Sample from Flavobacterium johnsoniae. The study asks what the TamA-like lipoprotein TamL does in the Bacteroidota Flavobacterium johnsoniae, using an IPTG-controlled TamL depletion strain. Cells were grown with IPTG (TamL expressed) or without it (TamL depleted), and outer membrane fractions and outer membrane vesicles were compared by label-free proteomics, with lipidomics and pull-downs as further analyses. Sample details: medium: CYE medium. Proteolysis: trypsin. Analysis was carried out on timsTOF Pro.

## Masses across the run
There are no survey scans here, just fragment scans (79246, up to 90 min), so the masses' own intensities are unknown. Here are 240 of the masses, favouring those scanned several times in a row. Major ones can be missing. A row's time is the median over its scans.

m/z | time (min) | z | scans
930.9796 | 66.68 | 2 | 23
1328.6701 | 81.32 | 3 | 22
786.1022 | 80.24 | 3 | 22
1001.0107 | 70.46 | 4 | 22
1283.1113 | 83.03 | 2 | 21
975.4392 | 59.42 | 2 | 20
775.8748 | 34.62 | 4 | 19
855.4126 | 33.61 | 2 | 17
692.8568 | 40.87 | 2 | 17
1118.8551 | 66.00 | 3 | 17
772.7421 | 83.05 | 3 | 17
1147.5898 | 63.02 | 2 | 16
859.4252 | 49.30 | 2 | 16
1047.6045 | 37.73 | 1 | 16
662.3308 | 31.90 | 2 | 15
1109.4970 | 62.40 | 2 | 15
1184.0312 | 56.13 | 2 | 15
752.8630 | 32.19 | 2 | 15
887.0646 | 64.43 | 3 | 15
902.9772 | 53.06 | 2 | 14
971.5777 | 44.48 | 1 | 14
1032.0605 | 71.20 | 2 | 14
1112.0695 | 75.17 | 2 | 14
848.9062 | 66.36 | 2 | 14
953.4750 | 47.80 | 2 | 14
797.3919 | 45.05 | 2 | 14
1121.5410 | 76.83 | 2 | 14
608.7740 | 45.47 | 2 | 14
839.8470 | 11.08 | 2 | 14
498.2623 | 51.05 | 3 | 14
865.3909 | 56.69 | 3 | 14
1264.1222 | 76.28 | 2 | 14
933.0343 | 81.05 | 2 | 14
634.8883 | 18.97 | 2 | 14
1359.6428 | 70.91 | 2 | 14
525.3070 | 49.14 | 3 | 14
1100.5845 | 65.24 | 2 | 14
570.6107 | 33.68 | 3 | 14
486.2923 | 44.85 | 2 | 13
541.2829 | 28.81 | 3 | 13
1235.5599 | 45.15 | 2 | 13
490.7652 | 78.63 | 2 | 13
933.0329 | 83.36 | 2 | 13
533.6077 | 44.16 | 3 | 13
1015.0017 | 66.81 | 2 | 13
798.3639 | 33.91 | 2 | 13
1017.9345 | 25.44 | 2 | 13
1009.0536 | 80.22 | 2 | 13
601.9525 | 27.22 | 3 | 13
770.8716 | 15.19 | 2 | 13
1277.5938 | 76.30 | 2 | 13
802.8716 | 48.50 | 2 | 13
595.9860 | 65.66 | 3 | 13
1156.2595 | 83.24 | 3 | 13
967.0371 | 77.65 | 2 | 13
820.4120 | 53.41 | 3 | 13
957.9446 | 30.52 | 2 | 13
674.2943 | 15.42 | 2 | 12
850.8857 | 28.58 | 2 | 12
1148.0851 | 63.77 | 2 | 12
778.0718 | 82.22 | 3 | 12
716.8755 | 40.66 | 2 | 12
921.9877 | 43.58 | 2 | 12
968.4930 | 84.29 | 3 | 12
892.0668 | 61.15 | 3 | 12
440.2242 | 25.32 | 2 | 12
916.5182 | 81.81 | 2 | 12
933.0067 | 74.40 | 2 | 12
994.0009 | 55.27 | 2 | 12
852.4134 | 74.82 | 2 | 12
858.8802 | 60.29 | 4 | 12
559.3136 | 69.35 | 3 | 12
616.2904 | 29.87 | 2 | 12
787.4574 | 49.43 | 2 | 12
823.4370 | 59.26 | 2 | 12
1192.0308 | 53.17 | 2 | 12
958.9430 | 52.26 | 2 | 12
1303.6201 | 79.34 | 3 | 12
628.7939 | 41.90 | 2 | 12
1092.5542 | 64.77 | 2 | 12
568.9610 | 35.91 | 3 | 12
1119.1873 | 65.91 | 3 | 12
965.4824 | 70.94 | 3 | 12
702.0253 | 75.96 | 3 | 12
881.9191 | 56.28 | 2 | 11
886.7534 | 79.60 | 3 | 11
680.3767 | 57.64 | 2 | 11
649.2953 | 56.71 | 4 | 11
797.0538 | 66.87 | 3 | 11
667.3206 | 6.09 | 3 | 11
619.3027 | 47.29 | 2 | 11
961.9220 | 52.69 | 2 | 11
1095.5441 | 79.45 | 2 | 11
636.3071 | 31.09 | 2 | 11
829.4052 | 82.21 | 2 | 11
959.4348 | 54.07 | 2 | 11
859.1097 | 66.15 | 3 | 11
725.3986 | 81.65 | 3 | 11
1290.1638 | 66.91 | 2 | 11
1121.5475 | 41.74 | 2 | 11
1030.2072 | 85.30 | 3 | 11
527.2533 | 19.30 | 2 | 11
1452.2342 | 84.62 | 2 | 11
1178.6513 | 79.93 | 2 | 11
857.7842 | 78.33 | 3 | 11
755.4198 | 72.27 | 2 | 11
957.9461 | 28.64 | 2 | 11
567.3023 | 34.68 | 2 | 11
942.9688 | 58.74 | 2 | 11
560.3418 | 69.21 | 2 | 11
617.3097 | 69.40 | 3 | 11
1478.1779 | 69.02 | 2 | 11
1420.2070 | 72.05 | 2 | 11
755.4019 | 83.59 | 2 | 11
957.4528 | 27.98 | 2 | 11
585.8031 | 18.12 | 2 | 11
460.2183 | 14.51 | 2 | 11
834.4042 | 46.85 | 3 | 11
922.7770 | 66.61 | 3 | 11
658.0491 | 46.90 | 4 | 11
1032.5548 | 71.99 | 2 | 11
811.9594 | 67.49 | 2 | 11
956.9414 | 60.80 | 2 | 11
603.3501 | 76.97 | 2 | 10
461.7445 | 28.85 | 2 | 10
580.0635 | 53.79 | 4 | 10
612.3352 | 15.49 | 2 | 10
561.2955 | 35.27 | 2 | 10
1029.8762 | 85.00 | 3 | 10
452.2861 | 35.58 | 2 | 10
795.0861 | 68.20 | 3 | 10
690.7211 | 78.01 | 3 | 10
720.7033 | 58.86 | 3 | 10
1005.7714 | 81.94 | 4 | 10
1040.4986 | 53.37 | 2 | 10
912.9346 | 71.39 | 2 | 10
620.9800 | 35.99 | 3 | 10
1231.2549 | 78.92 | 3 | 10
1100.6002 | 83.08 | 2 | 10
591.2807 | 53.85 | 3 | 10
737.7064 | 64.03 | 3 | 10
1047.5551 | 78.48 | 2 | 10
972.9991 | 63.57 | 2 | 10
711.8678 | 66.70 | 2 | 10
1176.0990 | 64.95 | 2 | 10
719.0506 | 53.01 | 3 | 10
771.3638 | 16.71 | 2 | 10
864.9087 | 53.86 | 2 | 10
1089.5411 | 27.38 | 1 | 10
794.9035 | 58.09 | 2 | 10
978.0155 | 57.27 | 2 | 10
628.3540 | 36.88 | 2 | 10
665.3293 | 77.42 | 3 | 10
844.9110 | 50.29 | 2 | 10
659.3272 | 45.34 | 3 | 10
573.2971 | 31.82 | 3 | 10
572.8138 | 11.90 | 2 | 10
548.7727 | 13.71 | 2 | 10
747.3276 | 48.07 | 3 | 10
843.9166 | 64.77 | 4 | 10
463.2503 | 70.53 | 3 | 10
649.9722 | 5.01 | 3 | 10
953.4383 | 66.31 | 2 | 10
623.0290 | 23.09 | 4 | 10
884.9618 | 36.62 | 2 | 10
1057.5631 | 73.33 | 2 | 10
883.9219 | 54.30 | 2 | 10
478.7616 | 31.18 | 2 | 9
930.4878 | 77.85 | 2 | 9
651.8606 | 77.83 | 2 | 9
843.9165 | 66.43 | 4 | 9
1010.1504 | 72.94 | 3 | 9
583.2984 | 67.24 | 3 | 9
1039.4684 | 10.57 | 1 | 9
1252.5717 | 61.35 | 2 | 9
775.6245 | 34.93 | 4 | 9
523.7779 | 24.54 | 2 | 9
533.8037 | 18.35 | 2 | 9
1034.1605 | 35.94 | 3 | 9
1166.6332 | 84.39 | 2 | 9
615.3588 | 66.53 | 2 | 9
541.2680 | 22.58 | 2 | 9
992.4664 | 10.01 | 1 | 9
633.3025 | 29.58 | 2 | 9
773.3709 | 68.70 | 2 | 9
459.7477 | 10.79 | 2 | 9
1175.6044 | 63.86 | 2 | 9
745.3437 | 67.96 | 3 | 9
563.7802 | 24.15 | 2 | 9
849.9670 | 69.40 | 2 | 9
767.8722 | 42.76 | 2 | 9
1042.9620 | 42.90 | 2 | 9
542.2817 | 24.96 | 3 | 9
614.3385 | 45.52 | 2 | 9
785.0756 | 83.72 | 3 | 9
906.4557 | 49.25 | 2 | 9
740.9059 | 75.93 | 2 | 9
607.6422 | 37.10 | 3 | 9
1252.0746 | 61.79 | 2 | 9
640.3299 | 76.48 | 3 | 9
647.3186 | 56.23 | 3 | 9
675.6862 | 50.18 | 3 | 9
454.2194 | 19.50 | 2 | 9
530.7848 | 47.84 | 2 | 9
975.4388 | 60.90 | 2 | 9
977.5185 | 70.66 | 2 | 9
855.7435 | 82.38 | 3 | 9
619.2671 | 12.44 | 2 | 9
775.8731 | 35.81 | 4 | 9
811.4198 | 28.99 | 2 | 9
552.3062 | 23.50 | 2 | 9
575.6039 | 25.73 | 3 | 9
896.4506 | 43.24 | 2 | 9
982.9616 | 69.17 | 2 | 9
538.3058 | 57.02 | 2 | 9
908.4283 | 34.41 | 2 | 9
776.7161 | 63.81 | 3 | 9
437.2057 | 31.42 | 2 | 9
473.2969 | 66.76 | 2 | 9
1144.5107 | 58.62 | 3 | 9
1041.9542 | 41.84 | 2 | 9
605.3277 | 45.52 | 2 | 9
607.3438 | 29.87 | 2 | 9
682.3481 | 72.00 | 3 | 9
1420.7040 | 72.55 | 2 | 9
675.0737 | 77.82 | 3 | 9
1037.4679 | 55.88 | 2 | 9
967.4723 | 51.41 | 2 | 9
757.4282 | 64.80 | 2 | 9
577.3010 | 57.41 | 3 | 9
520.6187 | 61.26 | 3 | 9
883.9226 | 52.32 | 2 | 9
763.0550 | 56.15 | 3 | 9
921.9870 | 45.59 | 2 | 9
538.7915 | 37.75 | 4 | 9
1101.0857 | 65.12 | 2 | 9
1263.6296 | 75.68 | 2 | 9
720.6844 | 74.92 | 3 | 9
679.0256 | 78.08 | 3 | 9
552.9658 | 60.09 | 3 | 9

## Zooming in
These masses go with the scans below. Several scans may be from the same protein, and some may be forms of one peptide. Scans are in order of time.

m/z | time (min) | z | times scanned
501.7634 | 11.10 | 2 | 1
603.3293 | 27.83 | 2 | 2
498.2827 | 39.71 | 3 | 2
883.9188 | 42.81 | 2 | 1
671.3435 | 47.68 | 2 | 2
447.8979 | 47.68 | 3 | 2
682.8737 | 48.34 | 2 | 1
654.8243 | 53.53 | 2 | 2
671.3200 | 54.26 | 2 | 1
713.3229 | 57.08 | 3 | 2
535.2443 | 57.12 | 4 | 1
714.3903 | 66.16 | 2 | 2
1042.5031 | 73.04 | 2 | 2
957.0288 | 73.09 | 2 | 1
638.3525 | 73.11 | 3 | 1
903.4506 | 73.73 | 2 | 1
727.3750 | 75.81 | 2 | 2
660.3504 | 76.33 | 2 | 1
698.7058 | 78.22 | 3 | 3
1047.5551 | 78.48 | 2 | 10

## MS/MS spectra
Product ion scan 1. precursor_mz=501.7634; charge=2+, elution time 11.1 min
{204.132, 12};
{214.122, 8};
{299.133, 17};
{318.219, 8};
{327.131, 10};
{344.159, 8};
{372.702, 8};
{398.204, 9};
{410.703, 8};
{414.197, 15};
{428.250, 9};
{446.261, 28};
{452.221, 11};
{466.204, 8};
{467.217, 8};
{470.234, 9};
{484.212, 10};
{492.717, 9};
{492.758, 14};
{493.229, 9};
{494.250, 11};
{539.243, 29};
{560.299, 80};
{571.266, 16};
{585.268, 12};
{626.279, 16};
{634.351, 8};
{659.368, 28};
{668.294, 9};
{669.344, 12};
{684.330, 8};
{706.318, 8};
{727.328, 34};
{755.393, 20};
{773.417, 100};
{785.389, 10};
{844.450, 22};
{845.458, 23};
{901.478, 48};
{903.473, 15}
Peptide candidates:
  TGANVNEVAK	99%
Annotation:
mz,ion
327.13,b4-NH3
344.16,b4
414.20,int(NEVA)
428.25,y4-H2O
446.26,y4
492.76,p-H2O++
560.30,y5
659.37,y6
668.29,b7-H2O
755.39,y7-H2O
773.42,y7
785.39,b8
844.45,y8
845.46,y8 iso1
901.48,y9

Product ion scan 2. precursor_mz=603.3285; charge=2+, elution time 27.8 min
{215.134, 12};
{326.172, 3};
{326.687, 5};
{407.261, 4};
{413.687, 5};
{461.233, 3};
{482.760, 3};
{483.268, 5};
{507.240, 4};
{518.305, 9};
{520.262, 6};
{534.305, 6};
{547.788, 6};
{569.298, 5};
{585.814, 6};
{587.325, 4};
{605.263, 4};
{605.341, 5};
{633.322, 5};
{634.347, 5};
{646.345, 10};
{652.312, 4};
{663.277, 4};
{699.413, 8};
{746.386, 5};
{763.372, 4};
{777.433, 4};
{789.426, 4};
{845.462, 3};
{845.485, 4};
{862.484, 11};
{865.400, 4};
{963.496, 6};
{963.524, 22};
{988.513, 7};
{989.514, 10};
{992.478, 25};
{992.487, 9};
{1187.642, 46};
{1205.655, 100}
Peptide candidates:
  EITYLRPDAK	90%
Annotation:
mz,ion
326.17,b3-H2O
507.24,b4
569.30,y5-NH3
699.41,y6
845.46,y7-NH3
862.48,y7
963.52,y8
988.51,b8
1205.66,p

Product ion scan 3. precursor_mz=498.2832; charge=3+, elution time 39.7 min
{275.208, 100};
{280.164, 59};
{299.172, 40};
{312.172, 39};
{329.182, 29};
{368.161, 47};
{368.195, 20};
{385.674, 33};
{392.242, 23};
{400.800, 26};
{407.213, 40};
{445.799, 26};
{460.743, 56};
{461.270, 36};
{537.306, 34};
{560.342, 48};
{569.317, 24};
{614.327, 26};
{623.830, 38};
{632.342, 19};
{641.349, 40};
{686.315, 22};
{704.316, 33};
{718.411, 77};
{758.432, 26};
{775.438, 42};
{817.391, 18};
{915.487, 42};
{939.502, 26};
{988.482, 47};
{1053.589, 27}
Peptide candidates:
  IVQTLYNTVADKK	90%
Annotation:
mz,ion
275.21,y2
329.18,int(VQT)
460.74,y8-H2O++
461.27,y4
560.34,y5
632.34,y11-NH3++
718.41,b6
775.44,y7
915.49,b8-H2O

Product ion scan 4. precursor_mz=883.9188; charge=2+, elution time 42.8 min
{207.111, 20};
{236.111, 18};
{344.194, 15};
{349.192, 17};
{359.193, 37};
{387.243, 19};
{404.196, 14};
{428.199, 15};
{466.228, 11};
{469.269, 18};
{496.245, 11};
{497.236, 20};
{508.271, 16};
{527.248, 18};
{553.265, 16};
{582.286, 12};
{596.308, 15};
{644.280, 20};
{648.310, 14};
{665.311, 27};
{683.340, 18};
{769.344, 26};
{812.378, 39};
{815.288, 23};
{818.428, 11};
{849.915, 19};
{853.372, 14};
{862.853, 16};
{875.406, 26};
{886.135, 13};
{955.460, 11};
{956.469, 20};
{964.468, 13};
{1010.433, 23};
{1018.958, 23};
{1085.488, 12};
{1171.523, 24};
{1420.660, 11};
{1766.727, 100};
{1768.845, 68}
Peptide candidates:
  AYLFTSESVSEGHPDK	90%
Annotation:
mz,ion
207.11,a2
359.19,y3
496.25,y4
553.27,y5
596.31,b5
683.34,b6
769.34,y7
812.38,b7
875.41,p-NH3++
955.46,y9
1171.52,y11

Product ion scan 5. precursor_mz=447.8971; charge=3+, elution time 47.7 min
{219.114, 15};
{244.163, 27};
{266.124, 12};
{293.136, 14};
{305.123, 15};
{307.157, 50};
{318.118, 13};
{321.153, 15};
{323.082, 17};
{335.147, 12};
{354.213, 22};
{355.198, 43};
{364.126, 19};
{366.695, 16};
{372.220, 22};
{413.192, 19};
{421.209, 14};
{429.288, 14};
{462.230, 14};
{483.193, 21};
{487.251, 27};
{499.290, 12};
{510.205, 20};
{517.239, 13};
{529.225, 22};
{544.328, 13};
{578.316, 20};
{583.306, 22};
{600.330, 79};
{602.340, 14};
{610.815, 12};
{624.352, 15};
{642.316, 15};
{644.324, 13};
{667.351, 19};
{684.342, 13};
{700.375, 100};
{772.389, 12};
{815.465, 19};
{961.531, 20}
Peptide candidates:
  DAGHFLTIDQPK	99%
Annotation:
mz,ion
244.16,y2
266.12,int(AGH)
321.15,b6++
354.21,y3-H2O
355.20,y3-NH3
372.22,y3
413.19,int(AGHF)
487.25,y4
510.21,b5-H2O
583.31,y5-NH3
600.33,y5
684.34,y6-NH3
961.53,y8

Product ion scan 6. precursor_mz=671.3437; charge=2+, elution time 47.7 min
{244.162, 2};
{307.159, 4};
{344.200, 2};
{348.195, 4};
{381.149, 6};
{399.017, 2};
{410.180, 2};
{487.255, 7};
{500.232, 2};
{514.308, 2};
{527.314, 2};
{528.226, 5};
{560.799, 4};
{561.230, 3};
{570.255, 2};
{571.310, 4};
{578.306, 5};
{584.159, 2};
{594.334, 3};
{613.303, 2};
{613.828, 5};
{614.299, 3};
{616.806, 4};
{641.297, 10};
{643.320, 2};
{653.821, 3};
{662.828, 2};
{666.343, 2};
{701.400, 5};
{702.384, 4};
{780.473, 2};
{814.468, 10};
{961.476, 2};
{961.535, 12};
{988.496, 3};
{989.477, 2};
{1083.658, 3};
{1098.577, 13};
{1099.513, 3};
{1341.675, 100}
Same neutral mass as scan 5, in a different charge state and at about the same time. Shared peaks include scan 5's y2, y4 and y8.
Peptide candidates:
  DAGHFLTIDQPK	99%
Annotation:
mz,ion
244.16,y2
381.15,b4
487.26,y4
528.23,b5
578.31,y10++
613.30,a6
613.83,y11++
641.30,b6
662.83,p-NH3++
814.47,y7
961.54,y8
1098.58,y9
1341.68,p

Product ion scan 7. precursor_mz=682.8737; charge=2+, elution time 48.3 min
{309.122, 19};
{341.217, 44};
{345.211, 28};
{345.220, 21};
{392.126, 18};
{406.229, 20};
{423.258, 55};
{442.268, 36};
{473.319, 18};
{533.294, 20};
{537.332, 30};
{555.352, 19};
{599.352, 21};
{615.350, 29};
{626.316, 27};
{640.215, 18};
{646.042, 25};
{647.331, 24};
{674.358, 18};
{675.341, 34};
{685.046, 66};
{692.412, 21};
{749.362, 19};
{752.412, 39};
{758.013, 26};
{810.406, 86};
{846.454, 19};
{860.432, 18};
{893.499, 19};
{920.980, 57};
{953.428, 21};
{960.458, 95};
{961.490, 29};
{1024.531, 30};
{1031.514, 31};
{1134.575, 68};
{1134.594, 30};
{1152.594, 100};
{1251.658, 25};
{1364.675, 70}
Peptide candidates:
  IVQTLYNTVADK	99%
Annotation:
mz,ion
341.22,b3
442.27,b4
533.29,y5
537.33,b5-H2O
555.35,b5
647.33,y6
674.36,p-NH3++
810.41,y7
1024.53,y9
1134.58,y10-H2O
1152.59,y10
1251.66,y11

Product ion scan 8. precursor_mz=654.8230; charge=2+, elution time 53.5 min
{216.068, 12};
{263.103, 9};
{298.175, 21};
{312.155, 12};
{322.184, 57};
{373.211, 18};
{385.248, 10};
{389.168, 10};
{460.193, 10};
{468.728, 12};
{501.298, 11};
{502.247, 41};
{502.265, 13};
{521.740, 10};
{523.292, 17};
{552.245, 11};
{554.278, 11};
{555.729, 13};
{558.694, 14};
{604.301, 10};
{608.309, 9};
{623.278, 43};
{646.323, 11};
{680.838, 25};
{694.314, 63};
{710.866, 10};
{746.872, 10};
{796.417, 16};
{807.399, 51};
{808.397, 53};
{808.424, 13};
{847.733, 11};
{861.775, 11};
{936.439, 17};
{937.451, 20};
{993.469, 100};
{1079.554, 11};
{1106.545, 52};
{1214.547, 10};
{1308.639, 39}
Peptide candidates:
  RMVDLASANGM(ox)K	90%
Annotation:
mz,ion
502.25,b4
623.28,y6
646.32,p-NH3++
694.31,y7
807.40,y8
808.40,y8 iso1
1308.64,p

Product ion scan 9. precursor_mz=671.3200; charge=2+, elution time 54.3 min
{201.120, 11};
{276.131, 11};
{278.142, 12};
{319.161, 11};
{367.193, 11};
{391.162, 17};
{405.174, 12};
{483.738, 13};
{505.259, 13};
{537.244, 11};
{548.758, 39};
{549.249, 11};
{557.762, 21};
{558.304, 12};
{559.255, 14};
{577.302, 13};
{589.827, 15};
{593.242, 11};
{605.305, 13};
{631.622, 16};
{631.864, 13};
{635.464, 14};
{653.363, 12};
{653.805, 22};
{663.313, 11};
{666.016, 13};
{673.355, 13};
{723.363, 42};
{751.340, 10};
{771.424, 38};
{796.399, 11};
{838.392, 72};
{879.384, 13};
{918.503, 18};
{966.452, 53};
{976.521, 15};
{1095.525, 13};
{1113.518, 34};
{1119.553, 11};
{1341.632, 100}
Peptide candidates: unknown

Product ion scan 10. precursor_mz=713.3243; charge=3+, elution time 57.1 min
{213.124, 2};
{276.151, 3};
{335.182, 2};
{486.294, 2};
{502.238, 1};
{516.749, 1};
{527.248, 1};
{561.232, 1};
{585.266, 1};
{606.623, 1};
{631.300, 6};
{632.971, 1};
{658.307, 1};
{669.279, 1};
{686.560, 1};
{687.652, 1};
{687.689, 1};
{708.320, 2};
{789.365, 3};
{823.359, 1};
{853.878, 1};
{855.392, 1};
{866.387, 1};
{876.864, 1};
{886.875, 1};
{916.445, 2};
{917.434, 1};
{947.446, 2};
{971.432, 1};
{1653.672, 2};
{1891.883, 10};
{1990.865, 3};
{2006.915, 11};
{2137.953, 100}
Peptide candidates:
  MDGKEVYFDHDWEPIEK	99%
Annotation:
mz,ion
276.15,y2
486.29,y4
527.25,y8++
561.23,b5
631.30,y15+++
658.31,y10++
669.28,b11++
789.37,y12++
823.36,b7
853.88,y13++
916.45,y7
1891.88,y15
2006.92,y16
2137.95,p

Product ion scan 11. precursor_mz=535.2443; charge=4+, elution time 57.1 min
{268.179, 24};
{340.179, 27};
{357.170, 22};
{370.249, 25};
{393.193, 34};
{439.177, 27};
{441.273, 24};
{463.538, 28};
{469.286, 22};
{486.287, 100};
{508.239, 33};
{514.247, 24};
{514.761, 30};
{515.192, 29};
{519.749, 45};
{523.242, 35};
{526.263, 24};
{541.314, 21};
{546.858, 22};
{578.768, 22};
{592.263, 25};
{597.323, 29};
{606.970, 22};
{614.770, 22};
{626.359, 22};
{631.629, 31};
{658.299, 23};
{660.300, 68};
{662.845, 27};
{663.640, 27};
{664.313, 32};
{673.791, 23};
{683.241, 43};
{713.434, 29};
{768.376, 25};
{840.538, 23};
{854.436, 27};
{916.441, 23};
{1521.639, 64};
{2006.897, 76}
Same neutral mass as scan 10, at another charge and at about the same time. Recurring here: that scan's y4, y7, y10++ and y16.
Peptide candidates:
  MDGKEVYFDHDWEPIEK	90%
Annotation:
mz,ion
486.29,y4
526.26,int(WEPI)
597.32,y5-H2O
658.30,y10++
660.30,b6
916.44,y7
2006.90,y16

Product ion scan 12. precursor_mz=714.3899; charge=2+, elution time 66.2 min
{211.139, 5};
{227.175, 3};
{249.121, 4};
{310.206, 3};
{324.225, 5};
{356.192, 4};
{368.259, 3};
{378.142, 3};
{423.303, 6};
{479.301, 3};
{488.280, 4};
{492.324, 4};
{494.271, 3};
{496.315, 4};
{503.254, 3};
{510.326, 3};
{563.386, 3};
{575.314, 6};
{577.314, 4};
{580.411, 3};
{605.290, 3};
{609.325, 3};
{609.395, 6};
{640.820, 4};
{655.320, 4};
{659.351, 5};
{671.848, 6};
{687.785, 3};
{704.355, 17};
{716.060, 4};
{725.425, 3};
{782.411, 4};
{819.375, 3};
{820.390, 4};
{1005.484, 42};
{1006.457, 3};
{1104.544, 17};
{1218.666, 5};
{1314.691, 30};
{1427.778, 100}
Peptide candidates:
  LPLVSVDESLAER	99%
Annotation:
mz,ion
324.23,b3
423.30,b4
488.28,y4
492.32,b5-H2O
496.32,int(PLVSV)
503.25,y9++
510.33,b5
575.31,y5
609.33,y11++
609.40,b6
704.36,y6
819.38,y7
1005.48,y9
1104.54,y10
1314.69,y12
1427.78,p

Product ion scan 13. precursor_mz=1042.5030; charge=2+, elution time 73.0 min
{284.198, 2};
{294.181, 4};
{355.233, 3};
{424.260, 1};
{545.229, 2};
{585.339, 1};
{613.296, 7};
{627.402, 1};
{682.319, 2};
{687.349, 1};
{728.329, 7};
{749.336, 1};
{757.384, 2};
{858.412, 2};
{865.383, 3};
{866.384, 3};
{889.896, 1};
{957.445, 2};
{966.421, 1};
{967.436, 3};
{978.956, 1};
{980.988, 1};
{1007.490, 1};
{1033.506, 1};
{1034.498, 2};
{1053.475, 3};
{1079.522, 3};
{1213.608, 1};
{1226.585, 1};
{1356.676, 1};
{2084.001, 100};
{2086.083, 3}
Peptide candidates:
  AVIASEDATFLTHN(deam)GFDFK	99%
Annotation:
mz,ion
284.20,b3
294.18,y2
355.23,b4
424.26,b5-H2O
613.30,y5
728.33,y6
757.38,b8
858.41,b9
865.38,y7
957.45,y17++
966.42,y8
1033.51,p-H2O++
1079.52,y9
1226.59,y10
1356.68,b13
2084.00,p

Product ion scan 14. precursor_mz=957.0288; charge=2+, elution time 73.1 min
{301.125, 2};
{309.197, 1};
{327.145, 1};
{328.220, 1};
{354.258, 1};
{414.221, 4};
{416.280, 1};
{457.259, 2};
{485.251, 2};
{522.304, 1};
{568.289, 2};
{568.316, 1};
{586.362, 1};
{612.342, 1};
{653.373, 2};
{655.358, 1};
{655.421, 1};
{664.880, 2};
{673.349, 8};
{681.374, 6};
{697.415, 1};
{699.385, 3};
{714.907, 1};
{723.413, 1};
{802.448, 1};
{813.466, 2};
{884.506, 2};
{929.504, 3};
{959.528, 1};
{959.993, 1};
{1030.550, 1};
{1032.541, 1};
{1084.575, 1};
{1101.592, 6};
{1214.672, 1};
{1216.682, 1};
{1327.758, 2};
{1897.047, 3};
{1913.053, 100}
Peptide candidates:
  GGWIATLLATQKPNSIDK	99%
Annotation:
mz,ion
301.13,b3
328.22,int(TLL)
457.26,a5
485.25,b5
568.29,b6-H2O
612.34,b12-NH3++
673.35,y6
681.37,b7-H2O
699.39,b7
714.91,y13++
929.50,y8
1030.55,y9
1084.58,y10-NH3
1101.59,y10
1214.67,y11
1327.76,y12
1913.05,p

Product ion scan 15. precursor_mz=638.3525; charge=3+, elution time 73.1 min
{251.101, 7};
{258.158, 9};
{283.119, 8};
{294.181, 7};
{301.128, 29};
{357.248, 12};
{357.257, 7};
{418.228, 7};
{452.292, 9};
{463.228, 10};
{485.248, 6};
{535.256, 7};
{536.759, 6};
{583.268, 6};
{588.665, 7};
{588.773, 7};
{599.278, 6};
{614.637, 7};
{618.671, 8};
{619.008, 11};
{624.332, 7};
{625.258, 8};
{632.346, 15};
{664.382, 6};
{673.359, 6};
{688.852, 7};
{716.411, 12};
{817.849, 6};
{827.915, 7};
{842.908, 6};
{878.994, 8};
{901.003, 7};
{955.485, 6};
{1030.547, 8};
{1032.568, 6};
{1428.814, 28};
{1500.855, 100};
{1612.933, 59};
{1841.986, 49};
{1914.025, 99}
The same neutral mass as scan 14, in a different charge state and at about the same time. Recurring here: scan 14's b3, b5, y6 and y9.
Peptide candidates:
  GGWIATLLATQKPNSIDK	90%
Annotation:
mz,ion
283.12,b3-H2O
301.13,b3
485.25,b5
632.35,p-H2O+++
664.38,y12++
673.36,y6
1030.55,y9
1428.81,y13
1612.93,y15

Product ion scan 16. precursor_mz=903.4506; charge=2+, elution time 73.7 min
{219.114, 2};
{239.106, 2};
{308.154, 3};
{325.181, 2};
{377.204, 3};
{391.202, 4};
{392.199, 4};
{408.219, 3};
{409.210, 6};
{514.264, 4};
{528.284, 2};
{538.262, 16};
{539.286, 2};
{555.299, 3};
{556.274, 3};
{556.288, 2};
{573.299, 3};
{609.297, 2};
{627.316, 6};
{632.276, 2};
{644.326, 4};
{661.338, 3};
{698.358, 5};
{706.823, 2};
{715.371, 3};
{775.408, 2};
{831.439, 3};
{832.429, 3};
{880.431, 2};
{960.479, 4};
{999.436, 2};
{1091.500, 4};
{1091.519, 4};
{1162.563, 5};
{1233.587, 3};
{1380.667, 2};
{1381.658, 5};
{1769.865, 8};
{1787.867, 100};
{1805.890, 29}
Peptide candidates:
  QPVTFAAMEGIFHTEK	99%
Annotation:
mz,ion
377.20,y3
391.20,int(TFAA)
408.22,b4-H2O
409.21,b4-NH3
514.26,y4
555.30,b5-H2O
556.27,b5-NH3
573.30,b5
627.32,b6-NH3
661.34,y5
698.36,b7-NH3
715.37,b7
831.44,y7
960.48,y8
1091.52,y9
1162.56,y10
1233.59,y11
1380.67,y12
1805.89,p

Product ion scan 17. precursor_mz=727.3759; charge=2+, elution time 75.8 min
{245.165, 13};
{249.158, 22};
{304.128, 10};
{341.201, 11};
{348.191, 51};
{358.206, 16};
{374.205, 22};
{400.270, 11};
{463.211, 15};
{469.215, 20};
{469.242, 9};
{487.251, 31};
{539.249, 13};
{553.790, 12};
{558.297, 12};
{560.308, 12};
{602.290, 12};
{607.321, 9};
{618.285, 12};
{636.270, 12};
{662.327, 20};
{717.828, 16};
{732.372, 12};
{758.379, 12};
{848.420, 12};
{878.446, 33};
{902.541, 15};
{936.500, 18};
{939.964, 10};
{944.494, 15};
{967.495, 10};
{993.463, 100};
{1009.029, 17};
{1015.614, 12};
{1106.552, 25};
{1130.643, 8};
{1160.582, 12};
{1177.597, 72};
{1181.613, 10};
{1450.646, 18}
Peptide candidates:
  IYAIDFIMEPNK	99%
Annotation:
mz,ion
249.16,a2
348.19,b3
358.21,y3
469.24,y4-H2O
487.25,y4
553.79,y9++
558.30,b5-H2O
618.29,y5
662.33,y11-NH3++
878.45,y7
967.50,b8
993.46,y8
1106.55,y9
1160.58,y10-NH3
1177.60,y10

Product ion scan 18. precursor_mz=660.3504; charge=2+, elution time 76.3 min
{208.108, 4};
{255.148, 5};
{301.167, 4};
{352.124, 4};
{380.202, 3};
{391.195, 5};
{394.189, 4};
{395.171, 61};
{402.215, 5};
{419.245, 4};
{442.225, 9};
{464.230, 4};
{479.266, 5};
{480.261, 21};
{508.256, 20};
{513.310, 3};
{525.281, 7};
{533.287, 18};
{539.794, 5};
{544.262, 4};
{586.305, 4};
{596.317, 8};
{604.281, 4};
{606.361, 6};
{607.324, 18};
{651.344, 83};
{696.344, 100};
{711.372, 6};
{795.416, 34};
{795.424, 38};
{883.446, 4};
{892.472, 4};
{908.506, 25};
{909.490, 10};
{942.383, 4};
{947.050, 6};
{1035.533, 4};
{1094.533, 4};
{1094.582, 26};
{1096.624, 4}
Peptide candidates:
  QPWLVYNLMR	99%
Annotation:
mz,ion
208.11,b2-H2O
391.20,int(YNL)
394.19,b3-H2O
395.17,b3-NH3
402.22,y3-NH3
419.25,y3
508.26,b4-NH3
525.28,b4
533.29,y4
596.32,y9++
607.32,b5-NH3
651.34,p-H2O++
696.34,y5
795.42,y6
883.45,b7-H2O
908.51,y7
1094.58,y8

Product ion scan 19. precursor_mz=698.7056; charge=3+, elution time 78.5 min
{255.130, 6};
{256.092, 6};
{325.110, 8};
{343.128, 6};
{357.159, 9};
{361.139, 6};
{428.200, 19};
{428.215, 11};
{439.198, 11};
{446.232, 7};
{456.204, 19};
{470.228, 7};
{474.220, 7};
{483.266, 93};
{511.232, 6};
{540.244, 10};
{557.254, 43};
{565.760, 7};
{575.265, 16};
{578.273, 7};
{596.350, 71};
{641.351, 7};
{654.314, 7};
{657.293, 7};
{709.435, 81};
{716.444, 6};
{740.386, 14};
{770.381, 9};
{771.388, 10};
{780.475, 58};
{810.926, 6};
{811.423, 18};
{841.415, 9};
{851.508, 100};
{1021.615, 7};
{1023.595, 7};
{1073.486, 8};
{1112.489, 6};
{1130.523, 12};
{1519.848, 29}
Peptide candidates:
  DASSLTPMQAAGIAAILPNPR	99%
Annotation:
mz,ion
256.09,b3-H2O
343.13,b4-H2O
357.16,int(PMQ)
361.14,b4
456.20,b5-H2O
474.22,b5
483.27,y4
557.25,b6-H2O
575.27,b6
596.35,y5
654.31,b7-H2O
709.44,y6
780.48,y7
851.51,y8
1021.62,y10
1073.49,b11
1112.49,b12-H2O
1130.52,b12
1519.85,y15

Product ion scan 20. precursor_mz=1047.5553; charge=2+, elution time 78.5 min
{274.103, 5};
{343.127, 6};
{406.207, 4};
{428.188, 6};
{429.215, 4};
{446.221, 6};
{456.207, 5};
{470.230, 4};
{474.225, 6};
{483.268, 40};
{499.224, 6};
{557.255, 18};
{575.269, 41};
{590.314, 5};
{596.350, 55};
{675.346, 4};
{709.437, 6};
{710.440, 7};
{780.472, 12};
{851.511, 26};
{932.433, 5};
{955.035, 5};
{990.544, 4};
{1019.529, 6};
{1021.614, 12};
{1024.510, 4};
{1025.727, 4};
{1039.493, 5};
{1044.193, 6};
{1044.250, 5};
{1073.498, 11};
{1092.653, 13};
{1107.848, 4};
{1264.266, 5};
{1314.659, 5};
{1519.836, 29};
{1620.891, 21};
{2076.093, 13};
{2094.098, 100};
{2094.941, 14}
The same neutral mass as scan 19, at another charge and at about the same time. Shared peaks include that scan's b11, y4, y5, y6, y7, y8, y10 and y15.
Peptide candidates:
  DASSLTPMQAAGIAAILPNPR	99%
Annotation:
mz,ion
274.10,b3
343.13,b4-H2O
456.21,b5-H2O
474.23,b5
483.27,y4
557.26,b6-H2O
575.27,b6
596.35,y5
709.44,y6
780.47,y7
851.51,y8
1021.61,y10
1073.50,b11
1092.65,y11
1519.84,y15
1620.89,y16
2094.10,p

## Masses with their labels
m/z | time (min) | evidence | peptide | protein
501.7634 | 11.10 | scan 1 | TGANVNEVAK | UDP-glucose 6-dehydrogenase (A5FN20)
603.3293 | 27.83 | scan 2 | EITYLRPDAK | metK
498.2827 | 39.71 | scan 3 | IVQTLYNTVADKK | UDP-glucose 6-dehydrogenase (A5FN20)
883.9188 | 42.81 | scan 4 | AYLFTSESVSEGHPDK | metK
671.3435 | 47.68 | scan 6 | DAGHFLTIDQPK | Peptidase family S33 (A5FHX2)
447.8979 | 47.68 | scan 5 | DAGHFLTIDQPK | Peptidase family S33 (A5FHX2)
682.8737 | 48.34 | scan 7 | IVQTLYNTVADK | UDP-glucose 6-dehydrogenase (A5FN20)
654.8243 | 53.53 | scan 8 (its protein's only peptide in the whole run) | RMVDLASANGM(ox)K | Alpha-glucosidase (A0A1M5WDD0) (rests on one peptide)
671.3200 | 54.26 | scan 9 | unknown | -
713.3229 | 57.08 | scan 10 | MDGKEVYFDHDWEPIEK | mtgA
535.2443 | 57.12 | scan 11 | MDGKEVYFDHDWEPIEK | mtgA
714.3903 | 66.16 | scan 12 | LPLVSVDESLAER | dapA
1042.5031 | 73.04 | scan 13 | AVIASEDATFLTHN(deam)GFDFK | mtgA
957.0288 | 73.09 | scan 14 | GGWIATLLATQKPNSIDK | Peptidase family S33 (A5FHX2)
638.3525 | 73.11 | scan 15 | GGWIATLLATQKPNSIDK | Peptidase family S33 (A5FHX2)
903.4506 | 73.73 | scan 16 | QPVTFAAMEGIFHTEK | Cytochrome bd-I ubiquinol oxidase subunit 1 apoprotein (A0A1M5JAS4)
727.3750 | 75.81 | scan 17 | IYAIDFIMEPNK | Peptidase family S33 (A5FHX2)
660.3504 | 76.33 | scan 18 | QPWLVYNLMR | Cytochrome bd-I ubiquinol oxidase subunit 1 apoprotein (A0A1M5JAS4)
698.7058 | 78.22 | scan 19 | DASSLTPMQAAGIAAILPNPR | mtgA
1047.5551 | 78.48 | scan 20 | DASSLTPMQAAGIAAILPNPR | mtgA

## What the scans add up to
- Scans 1, 3 and 7: 3 peptides of UDP-glucose 6-dehydrogenase (Fjoh_0358, A5FN20). These scans cover residues 245-254 and 319-331 of its 463 residues.
- Scans 2 and 4: 2 peptides of S-adenosylmethionine synthase (metK, A5FJU1). These scans cover residues 2-17 and 157-166 of its 416 residues.
- Scans 5, 6, 14, 15 and 17: 3 peptides of Peptidase family S33 (Fjoh_2171, A5FHX2). These scans cover residues 105-116, 153-170 and 290-301 of its 312 residues.
- Scans 10, 11, 13, 19 and 20: 3 peptides of Biosynthetic peptidoglycan transglycosylase (mtgA, A0A1M5TH98). These scans cover residues 76-92, 100-118 and 205-225 of its 261 residues.
- Scans 16 and 18: 2 peptides of Cytochrome bd-I ubiquinol oxidase subunit 1 apoprotein (SAMN05444388_102450, A0A1M5JAS4). These scans cover residues 262-277 and 398-407 of its 461 residues.